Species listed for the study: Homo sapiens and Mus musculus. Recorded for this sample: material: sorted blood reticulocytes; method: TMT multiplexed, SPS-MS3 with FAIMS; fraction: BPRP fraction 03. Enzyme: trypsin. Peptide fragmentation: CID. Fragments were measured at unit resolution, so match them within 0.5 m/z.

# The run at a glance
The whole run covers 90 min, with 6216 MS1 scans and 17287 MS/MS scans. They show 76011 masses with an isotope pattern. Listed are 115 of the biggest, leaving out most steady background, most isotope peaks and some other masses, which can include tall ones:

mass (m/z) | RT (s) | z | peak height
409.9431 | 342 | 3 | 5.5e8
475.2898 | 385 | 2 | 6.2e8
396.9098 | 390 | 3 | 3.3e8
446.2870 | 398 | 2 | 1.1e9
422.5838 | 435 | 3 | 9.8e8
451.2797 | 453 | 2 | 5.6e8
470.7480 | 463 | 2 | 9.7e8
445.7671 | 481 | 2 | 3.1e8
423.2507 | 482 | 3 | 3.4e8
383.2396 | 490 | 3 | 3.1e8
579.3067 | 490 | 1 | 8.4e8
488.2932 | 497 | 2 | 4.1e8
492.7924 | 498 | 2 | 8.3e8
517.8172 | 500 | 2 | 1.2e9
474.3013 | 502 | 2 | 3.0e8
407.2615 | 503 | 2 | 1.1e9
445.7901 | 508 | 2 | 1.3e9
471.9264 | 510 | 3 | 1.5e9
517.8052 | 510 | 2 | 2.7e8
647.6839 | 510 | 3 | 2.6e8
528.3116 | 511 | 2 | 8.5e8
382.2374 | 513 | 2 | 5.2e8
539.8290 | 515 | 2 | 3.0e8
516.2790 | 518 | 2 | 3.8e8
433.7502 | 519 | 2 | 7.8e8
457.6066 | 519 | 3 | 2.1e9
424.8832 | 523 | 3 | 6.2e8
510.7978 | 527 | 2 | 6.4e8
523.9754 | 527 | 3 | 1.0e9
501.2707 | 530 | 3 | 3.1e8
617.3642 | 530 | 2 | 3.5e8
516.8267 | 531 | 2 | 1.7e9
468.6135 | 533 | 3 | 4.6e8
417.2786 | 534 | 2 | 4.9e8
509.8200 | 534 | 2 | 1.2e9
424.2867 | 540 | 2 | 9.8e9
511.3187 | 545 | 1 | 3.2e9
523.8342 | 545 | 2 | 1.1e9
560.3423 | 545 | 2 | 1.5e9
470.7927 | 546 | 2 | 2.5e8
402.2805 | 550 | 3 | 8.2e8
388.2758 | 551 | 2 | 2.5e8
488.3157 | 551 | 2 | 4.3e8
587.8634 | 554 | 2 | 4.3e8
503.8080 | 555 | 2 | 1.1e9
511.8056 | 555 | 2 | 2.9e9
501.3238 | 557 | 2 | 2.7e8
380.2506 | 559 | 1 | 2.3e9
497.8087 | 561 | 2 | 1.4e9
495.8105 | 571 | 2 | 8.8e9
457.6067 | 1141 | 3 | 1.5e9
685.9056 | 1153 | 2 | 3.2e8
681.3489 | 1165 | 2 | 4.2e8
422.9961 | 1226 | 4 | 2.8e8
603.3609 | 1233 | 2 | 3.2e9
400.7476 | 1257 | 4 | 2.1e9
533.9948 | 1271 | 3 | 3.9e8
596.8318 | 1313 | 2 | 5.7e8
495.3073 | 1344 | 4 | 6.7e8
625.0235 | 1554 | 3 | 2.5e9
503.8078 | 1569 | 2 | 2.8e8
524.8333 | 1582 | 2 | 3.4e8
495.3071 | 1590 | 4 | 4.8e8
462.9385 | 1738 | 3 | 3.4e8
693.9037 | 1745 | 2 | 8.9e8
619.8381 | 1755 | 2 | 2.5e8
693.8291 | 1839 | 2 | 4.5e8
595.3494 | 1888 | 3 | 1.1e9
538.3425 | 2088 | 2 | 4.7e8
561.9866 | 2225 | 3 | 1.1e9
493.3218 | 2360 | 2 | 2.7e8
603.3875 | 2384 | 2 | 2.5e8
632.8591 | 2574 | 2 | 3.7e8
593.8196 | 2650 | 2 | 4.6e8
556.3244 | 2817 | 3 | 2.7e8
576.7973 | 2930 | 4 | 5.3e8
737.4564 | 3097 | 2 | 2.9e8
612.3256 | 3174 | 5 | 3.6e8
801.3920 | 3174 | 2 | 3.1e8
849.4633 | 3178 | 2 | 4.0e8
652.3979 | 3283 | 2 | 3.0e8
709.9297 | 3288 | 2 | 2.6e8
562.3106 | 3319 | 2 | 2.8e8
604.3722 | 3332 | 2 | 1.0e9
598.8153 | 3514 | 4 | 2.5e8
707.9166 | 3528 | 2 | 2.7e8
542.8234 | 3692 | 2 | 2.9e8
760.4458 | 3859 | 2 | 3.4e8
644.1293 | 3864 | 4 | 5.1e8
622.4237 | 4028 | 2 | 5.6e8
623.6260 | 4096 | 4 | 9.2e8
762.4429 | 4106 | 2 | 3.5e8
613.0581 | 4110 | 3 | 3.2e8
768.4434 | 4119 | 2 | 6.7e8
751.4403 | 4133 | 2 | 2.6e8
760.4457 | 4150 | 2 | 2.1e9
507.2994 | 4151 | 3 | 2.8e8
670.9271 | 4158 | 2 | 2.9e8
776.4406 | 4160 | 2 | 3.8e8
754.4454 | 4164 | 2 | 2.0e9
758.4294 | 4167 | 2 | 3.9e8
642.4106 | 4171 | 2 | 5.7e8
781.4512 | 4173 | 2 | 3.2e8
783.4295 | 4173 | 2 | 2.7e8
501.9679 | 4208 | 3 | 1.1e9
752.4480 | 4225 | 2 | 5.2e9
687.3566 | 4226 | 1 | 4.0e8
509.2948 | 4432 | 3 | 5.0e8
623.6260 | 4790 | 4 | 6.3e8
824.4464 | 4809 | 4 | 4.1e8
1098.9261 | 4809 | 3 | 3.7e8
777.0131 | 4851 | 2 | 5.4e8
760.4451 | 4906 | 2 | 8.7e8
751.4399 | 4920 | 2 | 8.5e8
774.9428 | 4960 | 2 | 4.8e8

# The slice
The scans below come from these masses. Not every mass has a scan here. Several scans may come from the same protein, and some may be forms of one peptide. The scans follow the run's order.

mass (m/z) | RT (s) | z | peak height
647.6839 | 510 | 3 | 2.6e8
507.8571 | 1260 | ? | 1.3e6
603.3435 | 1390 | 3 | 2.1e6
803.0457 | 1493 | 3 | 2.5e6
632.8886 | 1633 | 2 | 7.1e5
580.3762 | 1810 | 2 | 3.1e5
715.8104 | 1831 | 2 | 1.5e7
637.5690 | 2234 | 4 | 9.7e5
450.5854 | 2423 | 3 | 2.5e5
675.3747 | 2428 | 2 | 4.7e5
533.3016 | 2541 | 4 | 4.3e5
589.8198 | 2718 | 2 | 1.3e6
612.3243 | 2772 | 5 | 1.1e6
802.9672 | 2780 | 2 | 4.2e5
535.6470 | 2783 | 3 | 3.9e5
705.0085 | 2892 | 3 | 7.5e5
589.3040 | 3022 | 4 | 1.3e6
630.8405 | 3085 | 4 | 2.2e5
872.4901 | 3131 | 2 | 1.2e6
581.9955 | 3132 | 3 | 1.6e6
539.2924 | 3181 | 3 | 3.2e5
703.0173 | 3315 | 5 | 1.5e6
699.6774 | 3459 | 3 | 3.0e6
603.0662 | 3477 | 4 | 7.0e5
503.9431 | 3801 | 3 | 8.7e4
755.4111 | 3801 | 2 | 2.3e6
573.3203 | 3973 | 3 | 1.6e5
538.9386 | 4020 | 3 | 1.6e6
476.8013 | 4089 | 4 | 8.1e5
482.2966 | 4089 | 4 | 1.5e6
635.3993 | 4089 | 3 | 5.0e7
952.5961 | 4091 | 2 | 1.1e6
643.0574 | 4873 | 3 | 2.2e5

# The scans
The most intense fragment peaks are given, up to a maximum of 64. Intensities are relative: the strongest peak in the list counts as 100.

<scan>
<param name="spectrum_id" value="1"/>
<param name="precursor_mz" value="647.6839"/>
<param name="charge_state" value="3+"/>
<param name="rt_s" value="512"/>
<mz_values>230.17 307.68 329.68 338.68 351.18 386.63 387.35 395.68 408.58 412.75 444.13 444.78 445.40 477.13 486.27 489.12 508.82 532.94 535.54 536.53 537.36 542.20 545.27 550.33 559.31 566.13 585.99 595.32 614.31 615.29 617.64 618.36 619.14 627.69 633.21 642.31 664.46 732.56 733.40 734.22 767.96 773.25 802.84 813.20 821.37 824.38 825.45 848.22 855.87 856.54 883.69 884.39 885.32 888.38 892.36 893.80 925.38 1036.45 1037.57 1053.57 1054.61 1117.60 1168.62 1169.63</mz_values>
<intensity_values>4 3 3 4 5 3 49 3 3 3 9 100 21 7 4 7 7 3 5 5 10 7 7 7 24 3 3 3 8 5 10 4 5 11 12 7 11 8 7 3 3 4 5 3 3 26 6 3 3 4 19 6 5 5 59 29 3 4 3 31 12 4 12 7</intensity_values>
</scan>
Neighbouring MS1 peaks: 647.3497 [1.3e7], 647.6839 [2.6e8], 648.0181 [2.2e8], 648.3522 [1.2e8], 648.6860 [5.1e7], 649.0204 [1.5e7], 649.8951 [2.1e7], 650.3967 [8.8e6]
Likeliest peptide: (+229.16)-AK(+229.16)DDQTPLHC(+57.02)AAR (confidence 99%)
Peak labels: b4++ 444.78 | b3++ 387.35 | y9 1053.57 | y7 824.38 | b6++ 559.31 | y10 1168.62 | y9 13C 1054.61 | b8++ 664.46 | y5 614.31 | b5++ 508.82 | y10 13C 1169.63 | y11++ 642.31 | y7 13C 825.45 | b6 1117.60 | y7++ 412.75 | y5++ 307.68

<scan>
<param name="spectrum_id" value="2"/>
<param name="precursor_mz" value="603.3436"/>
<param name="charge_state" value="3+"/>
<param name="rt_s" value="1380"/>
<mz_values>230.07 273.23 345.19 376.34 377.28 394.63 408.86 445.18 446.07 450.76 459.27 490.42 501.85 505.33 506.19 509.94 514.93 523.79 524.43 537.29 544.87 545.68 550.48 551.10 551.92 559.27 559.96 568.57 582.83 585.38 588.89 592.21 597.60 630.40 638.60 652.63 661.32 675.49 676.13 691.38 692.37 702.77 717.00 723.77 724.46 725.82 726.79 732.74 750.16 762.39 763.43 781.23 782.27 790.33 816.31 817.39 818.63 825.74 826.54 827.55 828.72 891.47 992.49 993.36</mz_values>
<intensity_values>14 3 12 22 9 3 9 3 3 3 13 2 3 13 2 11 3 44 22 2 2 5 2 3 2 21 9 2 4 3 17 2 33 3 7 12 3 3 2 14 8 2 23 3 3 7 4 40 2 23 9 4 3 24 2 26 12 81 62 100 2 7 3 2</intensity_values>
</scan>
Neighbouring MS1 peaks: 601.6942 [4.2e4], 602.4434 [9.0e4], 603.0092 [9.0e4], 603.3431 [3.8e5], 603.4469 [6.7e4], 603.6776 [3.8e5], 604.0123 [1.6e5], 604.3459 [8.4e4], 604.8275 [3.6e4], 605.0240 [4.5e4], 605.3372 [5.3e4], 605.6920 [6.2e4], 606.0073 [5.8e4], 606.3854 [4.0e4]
Likeliest peptide: (+229.16)-DNK(+229.16)TEAWEK(+229.16) (confidence 99%)
Peak labels: b5++ 523.79 | y8++ 732.74 | prec-H2O+++ 597.60 | b8++ 717.00 | y4 762.39 | y1 376.34 | b6++ 559.27 | y3 691.38 | b2 459.27 | y2 505.33 | b7++ 652.63 | b1 345.19 | y4 13C 763.43 | b3++ 408.86 | y3 13C 692.37 | y5 891.47 | y7++ 675.49 | y6 992.49 | y2 13C 506.19 | y6 13C 993.36

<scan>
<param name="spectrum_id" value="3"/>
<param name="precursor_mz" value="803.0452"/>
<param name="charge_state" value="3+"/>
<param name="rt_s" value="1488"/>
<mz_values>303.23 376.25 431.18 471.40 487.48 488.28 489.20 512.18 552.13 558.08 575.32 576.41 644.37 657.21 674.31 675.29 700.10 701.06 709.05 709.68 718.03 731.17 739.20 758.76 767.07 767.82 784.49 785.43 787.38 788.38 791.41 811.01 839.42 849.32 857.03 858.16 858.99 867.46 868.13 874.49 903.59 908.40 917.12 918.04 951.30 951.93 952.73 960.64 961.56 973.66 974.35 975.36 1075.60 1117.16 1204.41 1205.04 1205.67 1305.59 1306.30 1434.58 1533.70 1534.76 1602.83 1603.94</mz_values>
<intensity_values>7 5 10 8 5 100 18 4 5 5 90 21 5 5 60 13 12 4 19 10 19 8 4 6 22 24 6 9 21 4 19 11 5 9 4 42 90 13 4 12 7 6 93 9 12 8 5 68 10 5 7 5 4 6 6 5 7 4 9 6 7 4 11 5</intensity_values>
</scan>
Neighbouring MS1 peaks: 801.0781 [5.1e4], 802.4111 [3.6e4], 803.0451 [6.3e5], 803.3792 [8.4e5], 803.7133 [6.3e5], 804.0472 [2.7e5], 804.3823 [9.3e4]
Likeliest peptide: QEVSGTEQDTETEVSLVSGQQR (confidence 99%)
Peak labels: y4 488.28 | b17++ 917.12 | y5 575.32 | b18++ 960.64 | y6 674.31 | b16-H2O++ 858.16 | b14++ 767.82 | y5 13C 576.41 | y7 787.38 | b13++ 718.03 | y4 13C 489.20 | b16++ 867.46 | y6 13C 675.29 | y8 874.49 | b18-H2O++ 951.30 | b15++ 811.01 | y3 431.18 | b7 731.17 | b14 1533.70 | y16++ 903.59 | b9 974.35 | y2 303.23 | b13 1434.58 | b21++ 1117.16 | b11 1204.41 | b12-H2O++ 644.37 | y6-NH3 657.21 | b9 13C 975.36 | b14 13C 1534.76 | y7 13C 788.38 | b12 1305.59

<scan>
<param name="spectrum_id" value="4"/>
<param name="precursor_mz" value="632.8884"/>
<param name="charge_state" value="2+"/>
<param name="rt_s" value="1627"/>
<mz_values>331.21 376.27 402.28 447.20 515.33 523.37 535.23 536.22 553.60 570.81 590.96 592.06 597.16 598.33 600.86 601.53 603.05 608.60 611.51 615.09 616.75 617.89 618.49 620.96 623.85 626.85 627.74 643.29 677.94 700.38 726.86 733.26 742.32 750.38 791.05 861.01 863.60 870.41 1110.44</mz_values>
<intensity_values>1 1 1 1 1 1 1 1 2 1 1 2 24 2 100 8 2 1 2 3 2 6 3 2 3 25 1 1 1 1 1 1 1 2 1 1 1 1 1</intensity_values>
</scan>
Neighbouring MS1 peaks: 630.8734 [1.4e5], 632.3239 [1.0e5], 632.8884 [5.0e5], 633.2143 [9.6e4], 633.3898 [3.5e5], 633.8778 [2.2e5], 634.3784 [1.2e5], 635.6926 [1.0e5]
Likeliest peptide: (+229.16)-TALQVM(+15.99)K(+229.16) (confidence 90%)
Peak labels: prec-H2O++ 623.85

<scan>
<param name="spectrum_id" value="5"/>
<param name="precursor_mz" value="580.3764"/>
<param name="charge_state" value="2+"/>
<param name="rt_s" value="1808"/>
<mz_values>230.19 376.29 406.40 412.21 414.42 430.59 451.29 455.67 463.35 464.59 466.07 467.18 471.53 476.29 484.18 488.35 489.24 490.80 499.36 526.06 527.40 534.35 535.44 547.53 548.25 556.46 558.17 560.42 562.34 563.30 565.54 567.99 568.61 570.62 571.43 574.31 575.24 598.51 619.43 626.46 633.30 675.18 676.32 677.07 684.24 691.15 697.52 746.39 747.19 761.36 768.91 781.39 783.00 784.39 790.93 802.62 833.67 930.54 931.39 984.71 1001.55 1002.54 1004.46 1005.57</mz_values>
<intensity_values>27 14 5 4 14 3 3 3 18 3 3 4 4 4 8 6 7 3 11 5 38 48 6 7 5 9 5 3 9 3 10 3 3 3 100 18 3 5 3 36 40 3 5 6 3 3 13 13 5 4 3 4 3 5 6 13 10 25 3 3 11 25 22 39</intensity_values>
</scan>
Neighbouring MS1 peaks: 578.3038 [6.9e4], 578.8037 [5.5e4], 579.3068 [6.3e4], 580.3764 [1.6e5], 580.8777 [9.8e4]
Likeliest peptide: (+229.16)-PSLVASK(+229.16) (confidence 99%)
Peak labels: prec-H2O++ 571.43 | y3 534.35 | y4 633.30 | b3 527.40 | b4 626.46 | y2 463.35 | y1 376.29 | b2 414.42 | b5 697.52 | a3 499.36 | y6 833.67 | y3 13C 535.44 | a4 598.51

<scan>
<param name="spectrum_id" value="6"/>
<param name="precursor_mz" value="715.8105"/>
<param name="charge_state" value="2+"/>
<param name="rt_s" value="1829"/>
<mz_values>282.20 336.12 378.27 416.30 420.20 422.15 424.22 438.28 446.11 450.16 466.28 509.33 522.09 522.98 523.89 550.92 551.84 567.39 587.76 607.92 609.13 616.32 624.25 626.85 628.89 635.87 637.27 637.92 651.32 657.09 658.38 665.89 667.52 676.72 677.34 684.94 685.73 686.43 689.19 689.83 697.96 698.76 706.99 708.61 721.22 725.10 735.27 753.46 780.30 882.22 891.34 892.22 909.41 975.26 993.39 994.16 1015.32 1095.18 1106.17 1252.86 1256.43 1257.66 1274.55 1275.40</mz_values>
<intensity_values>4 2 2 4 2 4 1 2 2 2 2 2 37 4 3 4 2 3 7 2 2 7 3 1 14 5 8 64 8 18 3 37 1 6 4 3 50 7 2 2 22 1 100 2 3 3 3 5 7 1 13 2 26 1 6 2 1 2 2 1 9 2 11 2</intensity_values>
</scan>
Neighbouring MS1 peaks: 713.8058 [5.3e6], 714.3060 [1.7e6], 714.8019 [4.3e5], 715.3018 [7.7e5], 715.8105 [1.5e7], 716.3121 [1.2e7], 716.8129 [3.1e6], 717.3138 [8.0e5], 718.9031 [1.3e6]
Likeliest peptide: no peptide assigned

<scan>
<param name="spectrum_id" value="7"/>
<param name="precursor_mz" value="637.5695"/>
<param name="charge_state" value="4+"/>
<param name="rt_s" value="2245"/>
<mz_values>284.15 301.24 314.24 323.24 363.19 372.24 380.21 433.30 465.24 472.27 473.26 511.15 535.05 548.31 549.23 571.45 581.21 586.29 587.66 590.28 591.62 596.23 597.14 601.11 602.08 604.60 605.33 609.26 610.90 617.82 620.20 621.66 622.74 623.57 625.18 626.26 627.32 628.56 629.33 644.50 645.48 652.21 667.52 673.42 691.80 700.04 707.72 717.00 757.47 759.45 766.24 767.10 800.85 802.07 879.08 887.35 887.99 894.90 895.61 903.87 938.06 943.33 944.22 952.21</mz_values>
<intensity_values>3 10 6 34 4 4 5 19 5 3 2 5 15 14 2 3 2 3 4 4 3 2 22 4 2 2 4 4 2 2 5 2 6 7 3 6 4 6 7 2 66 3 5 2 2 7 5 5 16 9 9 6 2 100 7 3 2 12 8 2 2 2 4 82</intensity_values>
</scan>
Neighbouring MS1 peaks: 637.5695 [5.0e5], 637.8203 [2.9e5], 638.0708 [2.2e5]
Likeliest peptide: (+229.16)-MSQSHEDSLTSVAWNPDGK(+229.16) (confidence 99%)
Peak labels: b13++ 802.07 | b15++ 952.21 | y4 645.48 | y4++ 323.24 | y2 433.30 | b12-H2O++ 757.47 | y3 548.31 | b14++ 894.90 | y5 759.45 | b12++ 766.24 | b11++ 717.00 | b10++ 673.42 | y3 13C 549.23

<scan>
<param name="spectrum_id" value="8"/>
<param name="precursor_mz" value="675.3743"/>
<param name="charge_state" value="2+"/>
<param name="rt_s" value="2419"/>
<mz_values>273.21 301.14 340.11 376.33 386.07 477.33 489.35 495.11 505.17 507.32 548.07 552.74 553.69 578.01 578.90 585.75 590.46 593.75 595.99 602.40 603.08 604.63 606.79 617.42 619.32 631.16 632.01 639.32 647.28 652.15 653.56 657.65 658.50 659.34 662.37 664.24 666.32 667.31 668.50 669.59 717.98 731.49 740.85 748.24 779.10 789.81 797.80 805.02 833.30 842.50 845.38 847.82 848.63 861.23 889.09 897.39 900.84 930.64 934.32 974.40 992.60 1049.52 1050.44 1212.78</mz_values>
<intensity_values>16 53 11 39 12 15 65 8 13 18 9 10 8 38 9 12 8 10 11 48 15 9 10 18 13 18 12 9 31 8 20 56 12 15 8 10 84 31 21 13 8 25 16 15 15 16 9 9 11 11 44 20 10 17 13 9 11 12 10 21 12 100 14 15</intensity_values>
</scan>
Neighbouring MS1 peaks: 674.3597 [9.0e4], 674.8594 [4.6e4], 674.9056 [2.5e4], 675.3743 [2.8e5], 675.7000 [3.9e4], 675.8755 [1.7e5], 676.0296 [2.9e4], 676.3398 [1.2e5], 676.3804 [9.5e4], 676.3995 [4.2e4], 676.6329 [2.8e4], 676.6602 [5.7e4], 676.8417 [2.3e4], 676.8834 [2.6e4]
Likeliest peptide: HYGFNEILK(+229.16) (confidence 99%)
Peak labels: y7 1049.52 | prec-H2O++ 666.32 | y2 489.35 | b2 301.14 | y3 602.40 | y5 845.38 | y1 376.33 | y4 731.49 | b8 974.40 | b7 861.23 | a2 273.21 | y8 1212.78 | b6 748.24 | y7 13C 1050.44 | b4 505.17 | b5 619.32 | y6 992.60 | b3-H2O 340.11 | y8++ 606.79

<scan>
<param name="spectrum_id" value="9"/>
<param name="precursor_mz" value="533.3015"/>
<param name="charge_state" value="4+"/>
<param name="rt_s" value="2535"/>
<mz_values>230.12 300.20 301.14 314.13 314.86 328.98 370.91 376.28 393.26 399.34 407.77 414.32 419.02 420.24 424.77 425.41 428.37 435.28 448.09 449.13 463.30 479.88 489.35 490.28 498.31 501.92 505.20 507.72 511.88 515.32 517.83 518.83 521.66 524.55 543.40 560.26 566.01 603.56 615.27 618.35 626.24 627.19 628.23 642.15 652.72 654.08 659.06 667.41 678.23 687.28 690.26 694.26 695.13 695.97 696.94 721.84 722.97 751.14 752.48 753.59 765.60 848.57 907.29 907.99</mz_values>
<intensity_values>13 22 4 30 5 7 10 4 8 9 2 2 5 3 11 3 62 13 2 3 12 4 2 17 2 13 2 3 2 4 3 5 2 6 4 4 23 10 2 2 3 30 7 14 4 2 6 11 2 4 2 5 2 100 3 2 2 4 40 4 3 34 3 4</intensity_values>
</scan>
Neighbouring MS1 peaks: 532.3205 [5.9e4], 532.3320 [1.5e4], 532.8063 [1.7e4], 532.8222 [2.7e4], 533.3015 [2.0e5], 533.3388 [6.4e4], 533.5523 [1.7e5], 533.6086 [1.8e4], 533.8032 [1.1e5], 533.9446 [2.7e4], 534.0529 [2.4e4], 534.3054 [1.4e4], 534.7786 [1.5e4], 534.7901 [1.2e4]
Likeliest peptide: (+229.16)-YPHLGQK(+229.16)PGGSDFLR (confidence 99%)
Peak labels: y11++ 695.97 | b7+++ 428.37 | y12++ 752.48 | b12++ or y8 848.57 | b3 627.19 | b3++ 314.13 | b12+++ 566.01 | b2 490.28 | b7++ 642.15 | y12+++ 501.92 | y3 435.28 | b6++ 463.30 | y8++ 424.77 | y10++ 667.41 | b4++ 370.91 | y9++ 603.56 | b5++ 399.34 | b1 393.26 | b3 13C 628.23 | y6 694.26 | y7++ 376.28 | y6 13C 695.13

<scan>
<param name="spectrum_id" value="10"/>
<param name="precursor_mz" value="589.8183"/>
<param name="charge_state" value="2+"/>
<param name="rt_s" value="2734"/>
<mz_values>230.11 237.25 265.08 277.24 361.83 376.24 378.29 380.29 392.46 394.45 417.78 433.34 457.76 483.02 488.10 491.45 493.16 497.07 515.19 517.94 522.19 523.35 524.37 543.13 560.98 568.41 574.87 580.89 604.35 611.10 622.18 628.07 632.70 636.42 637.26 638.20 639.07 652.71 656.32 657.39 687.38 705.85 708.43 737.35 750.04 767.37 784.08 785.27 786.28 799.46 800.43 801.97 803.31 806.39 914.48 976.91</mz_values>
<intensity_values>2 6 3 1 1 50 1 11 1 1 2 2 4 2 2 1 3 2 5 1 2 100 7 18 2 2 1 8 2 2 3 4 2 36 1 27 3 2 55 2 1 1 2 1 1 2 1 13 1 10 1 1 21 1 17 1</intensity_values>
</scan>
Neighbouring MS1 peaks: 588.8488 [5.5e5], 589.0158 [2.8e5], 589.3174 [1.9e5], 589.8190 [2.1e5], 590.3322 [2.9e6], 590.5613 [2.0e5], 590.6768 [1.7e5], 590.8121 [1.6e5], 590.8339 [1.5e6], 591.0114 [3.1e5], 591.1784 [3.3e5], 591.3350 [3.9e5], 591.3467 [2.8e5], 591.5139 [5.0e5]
Likeliest peptide: TYDYLFK(+229.16) (confidence 98%)
Peak labels: y2 523.35 | b5 656.32 | y1 376.24 | y3 636.42 | b5-H2O 638.20 | b6 803.31 | b4 543.13 | y5 914.48 | b6-H2O 785.27 | b3 380.29 | y4 799.46 | prec-H2O++ 580.89 | y2 13C 524.37 | a4 515.19 | y5++ 457.76 | b2 265.08 | b5-H2O 13C 639.07 | b5 13C 657.39 | b6-H2O 13C 786.28 | y4 13C 800.43 | y3 13C 637.26

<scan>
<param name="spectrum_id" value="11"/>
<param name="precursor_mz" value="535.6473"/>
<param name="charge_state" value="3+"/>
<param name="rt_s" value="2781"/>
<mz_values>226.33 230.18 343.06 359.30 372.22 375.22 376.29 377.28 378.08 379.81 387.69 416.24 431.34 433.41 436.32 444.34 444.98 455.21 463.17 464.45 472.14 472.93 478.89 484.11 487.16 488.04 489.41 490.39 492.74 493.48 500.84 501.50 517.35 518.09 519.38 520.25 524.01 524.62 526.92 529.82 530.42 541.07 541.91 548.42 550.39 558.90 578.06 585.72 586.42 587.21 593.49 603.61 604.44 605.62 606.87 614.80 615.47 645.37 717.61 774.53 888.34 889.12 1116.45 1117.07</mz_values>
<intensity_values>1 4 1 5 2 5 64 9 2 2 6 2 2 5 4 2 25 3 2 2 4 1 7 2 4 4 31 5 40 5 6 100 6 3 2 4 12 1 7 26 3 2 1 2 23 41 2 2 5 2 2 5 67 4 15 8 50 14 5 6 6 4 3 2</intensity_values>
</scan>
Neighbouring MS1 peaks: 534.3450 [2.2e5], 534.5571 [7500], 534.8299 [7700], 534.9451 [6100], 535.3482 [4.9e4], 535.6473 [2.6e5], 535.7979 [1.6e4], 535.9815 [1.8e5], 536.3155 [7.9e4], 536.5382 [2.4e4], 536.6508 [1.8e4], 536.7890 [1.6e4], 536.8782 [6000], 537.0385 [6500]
Likeliest peptide: (+229.16)-SSLQENLDLK(+229.16) (confidence 99%)
Peak labels: b7++ 501.50 | y3 604.44 | y1 376.29 | b9++ 615.47 | b8++ 558.90 | b7-H2O++ or b7-NH3++ 492.74 | y2 489.41 | prec-H2O+++ 529.82 | b6++ 444.98 | b4 645.37 | y1 13C 377.28 | b3 517.35 | b5 774.53 | y3-H2O 586.42 | y4 717.61 | y2 13C 490.39 | y3 13C 605.62 | y5++ 416.24

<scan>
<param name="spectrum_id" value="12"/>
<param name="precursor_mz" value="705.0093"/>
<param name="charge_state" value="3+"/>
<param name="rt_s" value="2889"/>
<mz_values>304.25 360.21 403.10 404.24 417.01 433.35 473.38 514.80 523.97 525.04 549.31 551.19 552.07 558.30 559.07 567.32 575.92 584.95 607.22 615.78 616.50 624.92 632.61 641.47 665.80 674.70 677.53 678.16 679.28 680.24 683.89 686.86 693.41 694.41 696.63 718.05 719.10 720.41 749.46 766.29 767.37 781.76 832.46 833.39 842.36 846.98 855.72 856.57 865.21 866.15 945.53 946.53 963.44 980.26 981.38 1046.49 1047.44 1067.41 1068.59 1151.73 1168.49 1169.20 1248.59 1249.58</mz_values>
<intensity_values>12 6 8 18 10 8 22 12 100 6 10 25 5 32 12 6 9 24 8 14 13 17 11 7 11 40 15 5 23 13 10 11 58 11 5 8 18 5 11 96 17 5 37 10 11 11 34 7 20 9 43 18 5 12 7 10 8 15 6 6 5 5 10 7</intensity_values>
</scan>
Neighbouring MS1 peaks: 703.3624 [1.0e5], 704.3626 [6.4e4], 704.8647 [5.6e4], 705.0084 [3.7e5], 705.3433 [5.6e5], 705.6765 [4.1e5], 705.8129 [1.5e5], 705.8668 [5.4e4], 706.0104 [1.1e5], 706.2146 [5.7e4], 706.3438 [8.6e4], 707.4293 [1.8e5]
Likeliest peptide: (+229.16)-ISC(+57.02)ELLTSDVSQM(+15.99)NDR (confidence 99%)
Peak labels: b7++ 523.97 | y6 766.29 | b6 945.53 | b10++ 674.70 | b5 832.46 | b13++ 855.72 | b8-H2O++ 558.30 | y4 551.19 | y10++ 584.95 | y5 679.28 | b6++ 473.38 | y7 865.21 | y3 404.24 | b6 13C 946.53 | b9++ 624.92 | y6 13C 767.37 | y9 1067.41 | b9-H2O++ 615.78 | y5 13C 680.24 | y8 980.26 | y14++ 842.36 | b9 1248.59 | b7 1046.49 | b5 13C 833.39 | y7 13C 866.15 | y7++ 433.35 | b7 13C 1047.44 | b11++ 718.05 | b9 13C 1249.58 | y11++ 641.47 | y8 13C 981.38 | y9 13C 1068.59 | b4++ 360.21 | b8++ 567.32 | y10 1168.49 | b12++ 781.76 | y8-NH3 963.44 | y4 13C 552.07

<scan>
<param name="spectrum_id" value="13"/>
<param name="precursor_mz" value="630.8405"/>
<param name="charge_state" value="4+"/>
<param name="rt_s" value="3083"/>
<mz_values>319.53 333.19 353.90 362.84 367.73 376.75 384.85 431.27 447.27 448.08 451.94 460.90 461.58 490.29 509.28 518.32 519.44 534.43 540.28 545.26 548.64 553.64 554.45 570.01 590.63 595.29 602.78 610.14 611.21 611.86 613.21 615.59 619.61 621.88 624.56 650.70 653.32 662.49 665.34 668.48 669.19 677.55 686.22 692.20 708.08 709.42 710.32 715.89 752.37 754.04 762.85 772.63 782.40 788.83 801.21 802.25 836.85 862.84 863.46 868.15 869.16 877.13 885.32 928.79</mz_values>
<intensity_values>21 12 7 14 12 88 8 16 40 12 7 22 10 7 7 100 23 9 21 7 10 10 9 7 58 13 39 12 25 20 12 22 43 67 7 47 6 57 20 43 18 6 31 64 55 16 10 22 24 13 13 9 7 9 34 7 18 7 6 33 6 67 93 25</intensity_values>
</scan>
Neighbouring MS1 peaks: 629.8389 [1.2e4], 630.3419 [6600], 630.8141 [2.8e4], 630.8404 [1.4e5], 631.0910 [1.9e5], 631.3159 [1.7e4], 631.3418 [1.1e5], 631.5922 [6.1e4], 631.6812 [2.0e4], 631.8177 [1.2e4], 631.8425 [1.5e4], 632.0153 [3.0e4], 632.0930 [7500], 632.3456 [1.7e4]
Likeliest peptide: (+229.16)-GGSPHSPAWN(+0.98)GYTPLHIAAK(+229.16) (confidence 95%)
Peak labels: y3 518.32 | y14++ 885.32 | b6++ 376.75 | b15++ 877.13 | y9++ 621.88 | b18+++ 692.20 | y14+++ 590.63 | y11++ 708.08 | y10++ 650.70 | b17+++ 668.48 | y15+++ 619.61 | y2 447.27 | y12++ 801.21 | b10++ 611.21 | y15++ 928.79 | b6 752.37 | y3 13C 519.44 | b8++ 460.90 | b19+++ 715.89 | y8++ 540.28 | b5 665.34 | y13++ 836.85 | b3 431.27 | b13-H2O++ 762.85 | y2 13C 448.08 | b5++ 333.19 | y5++ 384.85 | y6-H2O 863.46

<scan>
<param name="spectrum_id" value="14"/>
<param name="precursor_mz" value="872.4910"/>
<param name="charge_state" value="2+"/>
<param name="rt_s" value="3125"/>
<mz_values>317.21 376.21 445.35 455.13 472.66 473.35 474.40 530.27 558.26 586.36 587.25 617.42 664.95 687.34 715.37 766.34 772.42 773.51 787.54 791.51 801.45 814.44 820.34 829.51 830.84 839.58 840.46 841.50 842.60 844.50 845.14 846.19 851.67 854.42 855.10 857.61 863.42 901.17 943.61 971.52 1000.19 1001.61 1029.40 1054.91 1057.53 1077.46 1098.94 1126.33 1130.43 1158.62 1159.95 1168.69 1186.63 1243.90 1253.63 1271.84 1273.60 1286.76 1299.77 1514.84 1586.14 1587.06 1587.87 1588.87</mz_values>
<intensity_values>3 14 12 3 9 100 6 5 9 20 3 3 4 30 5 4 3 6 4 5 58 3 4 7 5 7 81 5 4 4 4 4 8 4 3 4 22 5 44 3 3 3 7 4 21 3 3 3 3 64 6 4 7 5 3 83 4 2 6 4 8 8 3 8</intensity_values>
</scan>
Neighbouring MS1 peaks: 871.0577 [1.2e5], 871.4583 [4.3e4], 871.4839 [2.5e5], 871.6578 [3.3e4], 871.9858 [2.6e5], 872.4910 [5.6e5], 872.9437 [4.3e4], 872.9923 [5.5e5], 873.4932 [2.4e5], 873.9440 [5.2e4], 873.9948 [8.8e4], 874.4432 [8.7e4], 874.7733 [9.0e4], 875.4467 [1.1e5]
Likeliest peptide: (+229.16)-SQLENPMEIPK(+229.16) (confidence 99%)
Peak labels: y2 473.35 | b9 1271.84 | b8 1158.62 | b5 801.45 | y6 943.61 | b4 687.34 | prec-H2O++ 863.42 | y7 1057.53 | y3 586.36 | y1 376.21 | b2 445.35 | y6++ 472.66 | b3 558.26 | y8 1186.63 | b7 1029.40 | y5-NH3 829.51 | y2 13C 474.40 | y9 1299.77 | a5 773.51 | a3 530.27 | y4 715.37 | y8-H2O 1168.69 | a7 1001.61 | y3 13C 587.25 | b9-H2O 1253.63 | b1 317.21

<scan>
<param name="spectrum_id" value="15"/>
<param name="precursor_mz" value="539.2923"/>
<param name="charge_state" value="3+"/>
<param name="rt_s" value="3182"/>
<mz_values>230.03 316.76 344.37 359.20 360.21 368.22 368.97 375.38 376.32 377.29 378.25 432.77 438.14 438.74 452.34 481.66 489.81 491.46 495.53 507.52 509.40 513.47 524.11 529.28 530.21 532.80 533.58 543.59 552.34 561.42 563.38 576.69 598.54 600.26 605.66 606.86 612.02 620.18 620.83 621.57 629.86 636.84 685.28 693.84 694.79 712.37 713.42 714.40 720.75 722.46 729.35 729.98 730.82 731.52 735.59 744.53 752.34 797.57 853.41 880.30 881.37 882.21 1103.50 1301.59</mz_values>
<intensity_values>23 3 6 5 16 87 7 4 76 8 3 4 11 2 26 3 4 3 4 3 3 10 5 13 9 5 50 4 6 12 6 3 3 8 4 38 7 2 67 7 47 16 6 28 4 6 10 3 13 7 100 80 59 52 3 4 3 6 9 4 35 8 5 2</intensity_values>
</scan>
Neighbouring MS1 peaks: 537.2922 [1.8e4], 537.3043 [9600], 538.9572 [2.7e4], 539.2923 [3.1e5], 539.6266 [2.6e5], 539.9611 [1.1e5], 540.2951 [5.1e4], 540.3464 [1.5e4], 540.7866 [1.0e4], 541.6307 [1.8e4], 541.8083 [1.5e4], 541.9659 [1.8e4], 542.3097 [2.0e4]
Likeliest peptide: (+229.16)-NFFNELSHK(+229.16) with a sodium ion in place of a proton (+21.982 Da); the site is not settled (confidence 90%)
Peak labels: y1 376.32 | b8++ 620.83 | prec-H2O+++ 533.58 | b5++ 452.34 | y8++ 636.84 | y2 513.47 | y4 713.42 | y3 600.26 | y1 13C 377.29 | b1 344.37 | y7++ 563.38 | b7++ 552.34 | y1-NH3 359.20 | b7 1103.50 | y5++ 432.77 | y6++ 489.81 | b2 491.46 | y4 13C 714.40 | b4 752.34

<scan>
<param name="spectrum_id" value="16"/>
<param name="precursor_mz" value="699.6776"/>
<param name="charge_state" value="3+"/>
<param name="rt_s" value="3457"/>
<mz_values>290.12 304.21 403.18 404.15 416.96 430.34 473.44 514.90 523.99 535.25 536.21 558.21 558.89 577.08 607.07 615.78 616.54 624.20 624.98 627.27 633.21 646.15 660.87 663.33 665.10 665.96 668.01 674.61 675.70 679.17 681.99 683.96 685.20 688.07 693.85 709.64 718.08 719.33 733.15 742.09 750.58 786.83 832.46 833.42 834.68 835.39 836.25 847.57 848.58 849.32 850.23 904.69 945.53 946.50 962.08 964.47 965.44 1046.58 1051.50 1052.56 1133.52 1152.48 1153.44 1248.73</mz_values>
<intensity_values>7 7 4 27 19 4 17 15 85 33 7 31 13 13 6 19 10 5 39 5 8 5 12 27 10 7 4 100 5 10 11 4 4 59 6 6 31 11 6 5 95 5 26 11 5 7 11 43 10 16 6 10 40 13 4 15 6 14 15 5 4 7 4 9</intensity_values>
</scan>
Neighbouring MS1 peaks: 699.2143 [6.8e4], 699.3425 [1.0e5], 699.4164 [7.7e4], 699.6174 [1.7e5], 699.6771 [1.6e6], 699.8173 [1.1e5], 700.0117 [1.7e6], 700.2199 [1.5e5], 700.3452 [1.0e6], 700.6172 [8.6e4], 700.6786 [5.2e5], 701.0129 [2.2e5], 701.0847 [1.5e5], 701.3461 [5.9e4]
Compared with scan 12, this peptide measures about 16.00 Da lighter. The peaks in common include that scan's b6, b7, b7++, b9, b9++, b10++, b11++ and y3. Shifted by that mass, divided by the ion's charge: that scan's b13++ to 847.57, y4 to 535.25, y5 to 663.33, y7 to 849.32, y8 to 964.47.
Likeliest peptide: (+229.16)-ISC(+57.02)ELLTSDVSQMNDR (confidence 99%)
Peak labels: b10++ 674.61 | b7++ 523.99 | b13++ 847.57 | b6 945.53 | b9++ 624.98 | y4 535.25 | b11++ 718.08 | b8-H2O++ 558.21 | y3 404.15 | y5 663.33 | b5 832.46 | b9-H2O++ 615.78 | y7 849.32 | y8 964.47 | y9 1051.50 | b7 1046.58 | b6 13C 946.50 | y10++ 577.08 | b4 719.33 | b5 13C 833.42 | b14++ 904.69 | b9 1248.73 | y11++ 633.21 | y2 290.12 | y4 13C 536.21 | y10 1152.48 | y7 13C 850.23 | y8 13C 965.44 | y9 13C 1052.56 | y14++ 834.68 | b8 1133.52 | y10 13C 1153.44 | b15++ 962.08 | b2 430.34

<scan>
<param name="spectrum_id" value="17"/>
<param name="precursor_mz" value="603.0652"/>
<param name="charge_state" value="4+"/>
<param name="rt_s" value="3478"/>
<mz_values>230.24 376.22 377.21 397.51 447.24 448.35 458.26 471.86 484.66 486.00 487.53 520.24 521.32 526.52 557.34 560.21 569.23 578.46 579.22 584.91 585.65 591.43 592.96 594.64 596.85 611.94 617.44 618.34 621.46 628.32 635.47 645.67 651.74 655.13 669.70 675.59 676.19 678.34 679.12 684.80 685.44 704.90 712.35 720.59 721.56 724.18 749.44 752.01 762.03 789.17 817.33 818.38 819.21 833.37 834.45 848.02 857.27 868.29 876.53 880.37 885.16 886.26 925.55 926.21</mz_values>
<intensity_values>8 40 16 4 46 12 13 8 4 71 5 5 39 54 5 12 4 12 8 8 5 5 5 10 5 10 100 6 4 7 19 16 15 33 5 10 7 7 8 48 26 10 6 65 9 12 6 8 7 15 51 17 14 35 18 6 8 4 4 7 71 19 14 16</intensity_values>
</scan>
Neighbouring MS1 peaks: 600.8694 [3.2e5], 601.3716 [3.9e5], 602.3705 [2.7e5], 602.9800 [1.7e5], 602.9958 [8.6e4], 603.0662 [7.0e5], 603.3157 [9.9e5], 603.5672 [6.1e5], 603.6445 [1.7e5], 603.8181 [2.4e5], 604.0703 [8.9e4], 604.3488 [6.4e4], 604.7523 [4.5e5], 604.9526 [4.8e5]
Likeliest peptide: (+229.16)-VEVFEHAVNNTAGDDLAK(+229.16) and a sodium ion in place of a proton (+21.982 Da), position not fixed by the fragments (confidence 90%)
Peak labels: b6++ 486.00 | y12++ 720.59 | y13+++ 526.52 | y11++ or b10++ 684.80 | y2 447.24 | y1 376.22 | b7++ or y8++ 521.32 | b5 833.37 | y10++ 635.47 | b5 13C 834.45 | y13++ 789.17 | b15++ 925.55 | b2 458.26 | y2 13C 448.35 | y9++ 578.46 | y3 560.21 | b3 557.34

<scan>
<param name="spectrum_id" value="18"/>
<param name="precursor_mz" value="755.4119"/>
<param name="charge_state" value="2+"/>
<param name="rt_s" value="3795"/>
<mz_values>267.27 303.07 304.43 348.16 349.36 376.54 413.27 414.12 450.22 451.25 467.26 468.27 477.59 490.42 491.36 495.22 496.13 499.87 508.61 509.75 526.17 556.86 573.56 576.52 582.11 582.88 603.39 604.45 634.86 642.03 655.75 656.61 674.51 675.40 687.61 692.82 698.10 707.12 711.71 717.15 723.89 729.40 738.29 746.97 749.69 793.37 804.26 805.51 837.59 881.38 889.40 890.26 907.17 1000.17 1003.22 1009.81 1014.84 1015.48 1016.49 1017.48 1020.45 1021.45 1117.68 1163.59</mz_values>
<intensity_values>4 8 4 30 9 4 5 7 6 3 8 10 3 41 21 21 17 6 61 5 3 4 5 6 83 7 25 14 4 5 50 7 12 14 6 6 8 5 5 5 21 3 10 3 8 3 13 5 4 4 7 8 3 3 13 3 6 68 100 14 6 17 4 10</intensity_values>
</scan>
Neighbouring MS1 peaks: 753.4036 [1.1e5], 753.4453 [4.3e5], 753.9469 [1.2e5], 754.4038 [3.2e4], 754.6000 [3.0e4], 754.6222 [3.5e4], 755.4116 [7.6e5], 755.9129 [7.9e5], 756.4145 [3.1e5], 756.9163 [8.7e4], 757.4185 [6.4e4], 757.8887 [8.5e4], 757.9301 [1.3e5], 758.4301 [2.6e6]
Likeliest peptide: SLFFPDEAINK(+229.16) (confidence 99%)
Peak labels: y8++ 582.11 | y7 1015.48 | y7++ 508.61 | y9++ 655.75 | y2 490.42 | b3 348.16 | y3 603.39 | b4 495.22 | y4 674.51 | a4 467.26 | b8-H2O 889.40 | b9 1020.45

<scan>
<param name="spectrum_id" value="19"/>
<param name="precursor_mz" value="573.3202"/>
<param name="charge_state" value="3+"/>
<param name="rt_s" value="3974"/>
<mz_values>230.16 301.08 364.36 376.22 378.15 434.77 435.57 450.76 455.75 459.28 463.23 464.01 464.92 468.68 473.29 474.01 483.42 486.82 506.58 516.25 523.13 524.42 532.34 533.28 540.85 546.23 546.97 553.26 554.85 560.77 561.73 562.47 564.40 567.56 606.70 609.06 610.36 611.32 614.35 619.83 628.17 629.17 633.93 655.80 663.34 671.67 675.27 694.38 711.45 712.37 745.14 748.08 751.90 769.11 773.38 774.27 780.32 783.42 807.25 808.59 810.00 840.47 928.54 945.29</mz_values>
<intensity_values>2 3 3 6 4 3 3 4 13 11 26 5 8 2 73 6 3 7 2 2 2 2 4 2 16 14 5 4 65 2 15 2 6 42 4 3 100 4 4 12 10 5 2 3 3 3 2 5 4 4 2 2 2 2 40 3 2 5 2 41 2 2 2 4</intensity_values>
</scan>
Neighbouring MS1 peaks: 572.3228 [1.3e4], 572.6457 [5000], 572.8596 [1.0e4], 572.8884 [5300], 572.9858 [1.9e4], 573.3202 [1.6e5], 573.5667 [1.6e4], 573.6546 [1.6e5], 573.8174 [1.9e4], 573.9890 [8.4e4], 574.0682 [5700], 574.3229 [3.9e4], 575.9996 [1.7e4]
Likeliest peptide: (+229.16)-GFFLNHYFSK(+229.16) (confidence 98%)
Peak labels: y3 610.36 | b6++ 473.29 | b7++ 554.85 | prec-H2O+++ 567.56 | b5 808.59 | y4 773.38 | y2 463.23 | b7-NH3++ or b7-H2O++ 546.23 | y5++ 455.75 | b8++ 628.17 | y1 376.22 | b4 694.38 | a3 553.26 | y3 13C 611.32 | y4 13C 774.27

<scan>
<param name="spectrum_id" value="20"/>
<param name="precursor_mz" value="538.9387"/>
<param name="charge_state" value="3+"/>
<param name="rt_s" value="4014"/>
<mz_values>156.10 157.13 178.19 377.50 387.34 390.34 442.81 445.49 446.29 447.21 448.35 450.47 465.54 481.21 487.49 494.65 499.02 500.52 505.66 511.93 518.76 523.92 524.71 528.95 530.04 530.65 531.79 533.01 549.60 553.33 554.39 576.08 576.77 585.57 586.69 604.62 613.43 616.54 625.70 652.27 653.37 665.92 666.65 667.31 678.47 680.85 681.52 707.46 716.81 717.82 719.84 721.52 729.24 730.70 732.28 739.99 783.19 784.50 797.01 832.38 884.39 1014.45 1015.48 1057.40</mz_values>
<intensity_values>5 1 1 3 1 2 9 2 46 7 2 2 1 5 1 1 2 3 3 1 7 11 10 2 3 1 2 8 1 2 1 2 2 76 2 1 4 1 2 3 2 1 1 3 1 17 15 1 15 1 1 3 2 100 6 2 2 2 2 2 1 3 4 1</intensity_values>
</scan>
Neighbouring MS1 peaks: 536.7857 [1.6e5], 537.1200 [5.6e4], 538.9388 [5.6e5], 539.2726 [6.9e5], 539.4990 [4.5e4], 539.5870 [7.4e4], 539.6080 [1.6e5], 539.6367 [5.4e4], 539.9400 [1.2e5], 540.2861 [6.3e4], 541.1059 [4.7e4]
Likeliest peptide: none found

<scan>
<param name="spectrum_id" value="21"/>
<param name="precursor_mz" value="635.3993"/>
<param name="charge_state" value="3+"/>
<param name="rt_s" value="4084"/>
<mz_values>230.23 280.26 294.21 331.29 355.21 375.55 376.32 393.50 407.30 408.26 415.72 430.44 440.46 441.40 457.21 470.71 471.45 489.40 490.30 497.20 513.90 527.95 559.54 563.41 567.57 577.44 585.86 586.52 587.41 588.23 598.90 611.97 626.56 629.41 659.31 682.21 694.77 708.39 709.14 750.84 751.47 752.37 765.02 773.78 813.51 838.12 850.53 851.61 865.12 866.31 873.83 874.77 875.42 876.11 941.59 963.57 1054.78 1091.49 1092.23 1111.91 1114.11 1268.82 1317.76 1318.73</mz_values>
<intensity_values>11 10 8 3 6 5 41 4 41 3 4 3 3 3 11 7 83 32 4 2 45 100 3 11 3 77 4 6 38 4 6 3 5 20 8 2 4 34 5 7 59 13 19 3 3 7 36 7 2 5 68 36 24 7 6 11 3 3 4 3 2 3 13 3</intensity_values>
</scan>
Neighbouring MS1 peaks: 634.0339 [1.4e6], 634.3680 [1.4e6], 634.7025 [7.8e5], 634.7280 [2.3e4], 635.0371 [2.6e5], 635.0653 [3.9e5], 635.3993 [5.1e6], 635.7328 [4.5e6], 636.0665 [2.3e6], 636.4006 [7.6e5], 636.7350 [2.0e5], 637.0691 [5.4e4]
Likeliest peptide: (+229.16)-K(+229.16)PEQIVDFLK(+229.16) (confidence 99%)
Peak labels: b5++ 527.95 | b4++ or y2-H2O 471.45 | b6++ 577.44 | y4 751.47 | b3++ 407.30 | y1 376.32 | b1 587.41 | y5 850.53 | b8++ 708.39 | y2 489.40 | prec-H2O+++ 629.41 | b9++ 765.02 | y9 1317.76 | y4 13C 752.37 | y6 963.57 | y9++ 659.31 | b1++ 294.21 | y5 13C 851.61 | b4 941.59 | y2 13C 490.30 | b1 13C 588.23 | b7 1268.82 | b5 1054.78 | b3 813.51 | a1 559.54 | y9 13C 1318.73

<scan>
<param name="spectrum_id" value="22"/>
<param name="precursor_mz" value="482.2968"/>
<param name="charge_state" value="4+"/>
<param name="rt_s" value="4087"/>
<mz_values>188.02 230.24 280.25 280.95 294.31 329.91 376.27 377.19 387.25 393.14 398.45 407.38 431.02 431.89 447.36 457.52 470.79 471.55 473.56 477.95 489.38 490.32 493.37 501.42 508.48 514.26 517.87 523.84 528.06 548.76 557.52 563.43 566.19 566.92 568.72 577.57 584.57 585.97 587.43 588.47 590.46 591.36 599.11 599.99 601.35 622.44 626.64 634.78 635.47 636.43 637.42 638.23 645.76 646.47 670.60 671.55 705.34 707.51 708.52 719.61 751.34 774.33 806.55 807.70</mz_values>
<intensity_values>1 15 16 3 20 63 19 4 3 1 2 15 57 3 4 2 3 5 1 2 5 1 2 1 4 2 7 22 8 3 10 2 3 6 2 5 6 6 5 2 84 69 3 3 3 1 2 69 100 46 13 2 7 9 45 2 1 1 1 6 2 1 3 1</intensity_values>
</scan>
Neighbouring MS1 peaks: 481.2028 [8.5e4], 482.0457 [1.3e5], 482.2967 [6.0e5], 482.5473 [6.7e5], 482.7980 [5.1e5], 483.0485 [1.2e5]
Against scan 21, the neutral mass is about 21.98 Da heavier. Recurring here: scan 21's b1, b1++, b3++, b5++, b6++, y1 and y2. Shifted by that mass, divided by the ion's charge: scan 21's b8++ to 719.61, y9++ to 670.60.
Likeliest peptide: (+229.16)-K(+229.16)PEQIVDFLK(+229.16) + a sodium ion in place of a proton (+21.982 Da) (site open) (confidence 90%)
Peak labels: y9++ 670.60 | b1++ 294.31 | y1 376.27 | b3++ 407.38 | y7++ 557.52 | b5++ 528.06 | b8++ 719.61 | b6++ 577.57 | b1 587.43 | y2 489.38 | y1 13C 377.19 | y4++ 387.25 | b1 13C 588.47 | y2 13C 490.32

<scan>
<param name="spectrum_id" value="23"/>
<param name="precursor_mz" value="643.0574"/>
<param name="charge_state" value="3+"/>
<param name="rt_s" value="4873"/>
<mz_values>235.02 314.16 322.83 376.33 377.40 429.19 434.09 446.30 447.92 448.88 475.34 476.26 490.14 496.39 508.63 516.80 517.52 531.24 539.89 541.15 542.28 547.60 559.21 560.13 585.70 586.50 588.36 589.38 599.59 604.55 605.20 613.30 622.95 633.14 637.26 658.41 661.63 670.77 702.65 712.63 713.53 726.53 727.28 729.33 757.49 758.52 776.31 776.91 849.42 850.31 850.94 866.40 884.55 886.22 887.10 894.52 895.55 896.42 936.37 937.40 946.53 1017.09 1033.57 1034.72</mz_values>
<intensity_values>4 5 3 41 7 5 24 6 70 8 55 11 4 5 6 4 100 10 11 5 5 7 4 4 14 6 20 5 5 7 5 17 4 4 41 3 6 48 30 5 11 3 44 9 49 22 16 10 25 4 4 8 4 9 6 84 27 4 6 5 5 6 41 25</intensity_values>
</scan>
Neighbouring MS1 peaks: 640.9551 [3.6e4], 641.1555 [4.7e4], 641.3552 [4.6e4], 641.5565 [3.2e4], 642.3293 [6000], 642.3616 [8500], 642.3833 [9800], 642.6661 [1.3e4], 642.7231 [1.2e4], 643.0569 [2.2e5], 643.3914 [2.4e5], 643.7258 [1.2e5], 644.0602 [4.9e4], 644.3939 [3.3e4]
Likeliest peptide: (+229.16)-FLGPLHPSFNLVK(+229.16) (confidence 99%)
Peak labels: y7++ 517.52 | b6 894.52 | b6++ 447.92 | y2 475.34 | b5 757.49 | b10++ 670.77 | b11++ 727.28 | y1 376.33 | y7 1033.57 | prec-H2O+++ 637.26 | y4 702.65 | b6 13C 895.55 | y7 13C 1034.72 | y5 849.42 | b5 13C 758.52 | y3 588.36 | b9++ 613.30 | y8++ 585.70 | y2 13C 476.26 | b8++ 539.89 | b12++ 776.91 | y3 13C 589.38 | b7++ 496.39 | y5 13C 850.31

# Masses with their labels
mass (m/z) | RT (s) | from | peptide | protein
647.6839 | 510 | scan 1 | (+229.16)-AK(+229.16)DDQTPLHC(+57.02)AAR | Ank1
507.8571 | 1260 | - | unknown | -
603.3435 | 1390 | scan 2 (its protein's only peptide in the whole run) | (+229.16)-DNK(+229.16)TEAWEK(+229.16) | Uros (rests on one peptide)
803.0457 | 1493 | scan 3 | QEVSGTEQDTETEVSLVSGQQR | Ank1
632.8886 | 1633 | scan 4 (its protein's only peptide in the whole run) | (+229.16)-TALQVM(+15.99)K(+229.16) | Cdkn2c (rests on one peptide)
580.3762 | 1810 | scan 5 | (+229.16)-PSLVASK(+229.16) | Arpp19
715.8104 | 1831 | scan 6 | unknown | -
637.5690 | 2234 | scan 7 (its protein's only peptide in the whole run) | (+229.16)-MSQSHEDSLTSVAWNPDGK(+229.16) | Wdr26 (rests on one peptide)
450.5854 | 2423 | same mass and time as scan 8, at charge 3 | HYGFNEILK(+229.16) | Tbc1d15
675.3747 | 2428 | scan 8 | HYGFNEILK(+229.16) | Tbc1d15
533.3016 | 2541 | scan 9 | (+229.16)-YPHLGQK(+229.16)PGGSDFLR | Arpp19
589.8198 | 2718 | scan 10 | TYDYLFK(+229.16) | Rab8b (or a close relative)
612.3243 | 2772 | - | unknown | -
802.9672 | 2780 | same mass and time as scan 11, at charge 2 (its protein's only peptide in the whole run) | (+229.16)-SSLQENLDLK(+229.16) | Svil (rests on one peptide)
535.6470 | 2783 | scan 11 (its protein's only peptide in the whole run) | (+229.16)-SSLQENLDLK(+229.16) | Svil (rests on one peptide)
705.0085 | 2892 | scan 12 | (+229.16)-ISC(+57.02)ELLTSDVSQM(+15.99)NDR | Ppp6r3
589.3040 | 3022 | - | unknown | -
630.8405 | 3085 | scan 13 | (+229.16)-GGSPHSPAWN(+0.98)GYTPLHIAAK(+229.16) | Ank1
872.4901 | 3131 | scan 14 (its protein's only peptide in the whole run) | (+229.16)-SQLENPMEIPK(+229.16) | Inpp5b (rests on one peptide)
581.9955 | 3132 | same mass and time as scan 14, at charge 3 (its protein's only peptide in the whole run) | (+229.16)-SQLENPMEIPK(+229.16) | Inpp5b (rests on one peptide)
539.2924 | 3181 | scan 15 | (+229.16)-NFFNELSHK(+229.16) plus a sodium ion in place of a proton (+21.982 Da), site not determined | Ncapd2
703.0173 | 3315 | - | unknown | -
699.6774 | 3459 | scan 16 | (+229.16)-ISC(+57.02)ELLTSDVSQMNDR | Ppp6r3
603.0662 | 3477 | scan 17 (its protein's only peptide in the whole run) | (+229.16)-VEVFEHAVNNTAGDDLAK(+229.16), carrying a sodium ion in place of a proton (+21.982 Da) at an undetermined site | Mtor (rests on one peptide)
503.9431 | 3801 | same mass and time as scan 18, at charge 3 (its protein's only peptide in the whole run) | SLFFPDEAINK(+229.16) | Gclc (rests on one peptide)
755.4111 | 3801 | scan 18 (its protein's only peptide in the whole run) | SLFFPDEAINK(+229.16) | Gclc (rests on one peptide)
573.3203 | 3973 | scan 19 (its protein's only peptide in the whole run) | (+229.16)-GFFLNHYFSK(+229.16) | Ptgr3 (rests on one peptide)
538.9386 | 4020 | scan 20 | unknown | -
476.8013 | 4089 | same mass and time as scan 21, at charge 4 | (+229.16)-K(+229.16)PEQIVDFLK(+229.16) | Ppp6r3
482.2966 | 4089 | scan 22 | (+229.16)-K(+229.16)PEQIVDFLK(+229.16) and a sodium ion in place of a proton (+21.982 Da), position not fixed by the fragments | Ppp6r3
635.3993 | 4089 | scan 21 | (+229.16)-K(+229.16)PEQIVDFLK(+229.16) | Ppp6r3
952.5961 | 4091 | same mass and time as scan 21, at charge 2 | (+229.16)-K(+229.16)PEQIVDFLK(+229.16) | Ppp6r3
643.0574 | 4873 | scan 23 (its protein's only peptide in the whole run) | (+229.16)-FLGPLHPSFNLVK(+229.16) | Pnpla2 (rests on one peptide)

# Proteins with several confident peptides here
- Scans 1, 3 and 13: 3 peptides of Ankyrin-1 (Ank1, Q02357). These scans cover residues 463-475, 588-607 and 1646-1667 of its 1862 residues.
- Scans 5 and 9: 2 peptides of cAMP-regulated phosphoprotein 19 (Arpp19, P56212). These scans cover residues 36-50 and 103-109 of its 112 residues.
- Scans 12, 16, 21 and 22: 2 peptides of Serine/threonine-protein phosphatase 6 regulatory subunit 3 (Ppp6r3, Q922D4). These scans cover residues 80-95 and 135-144 of its 844 residues.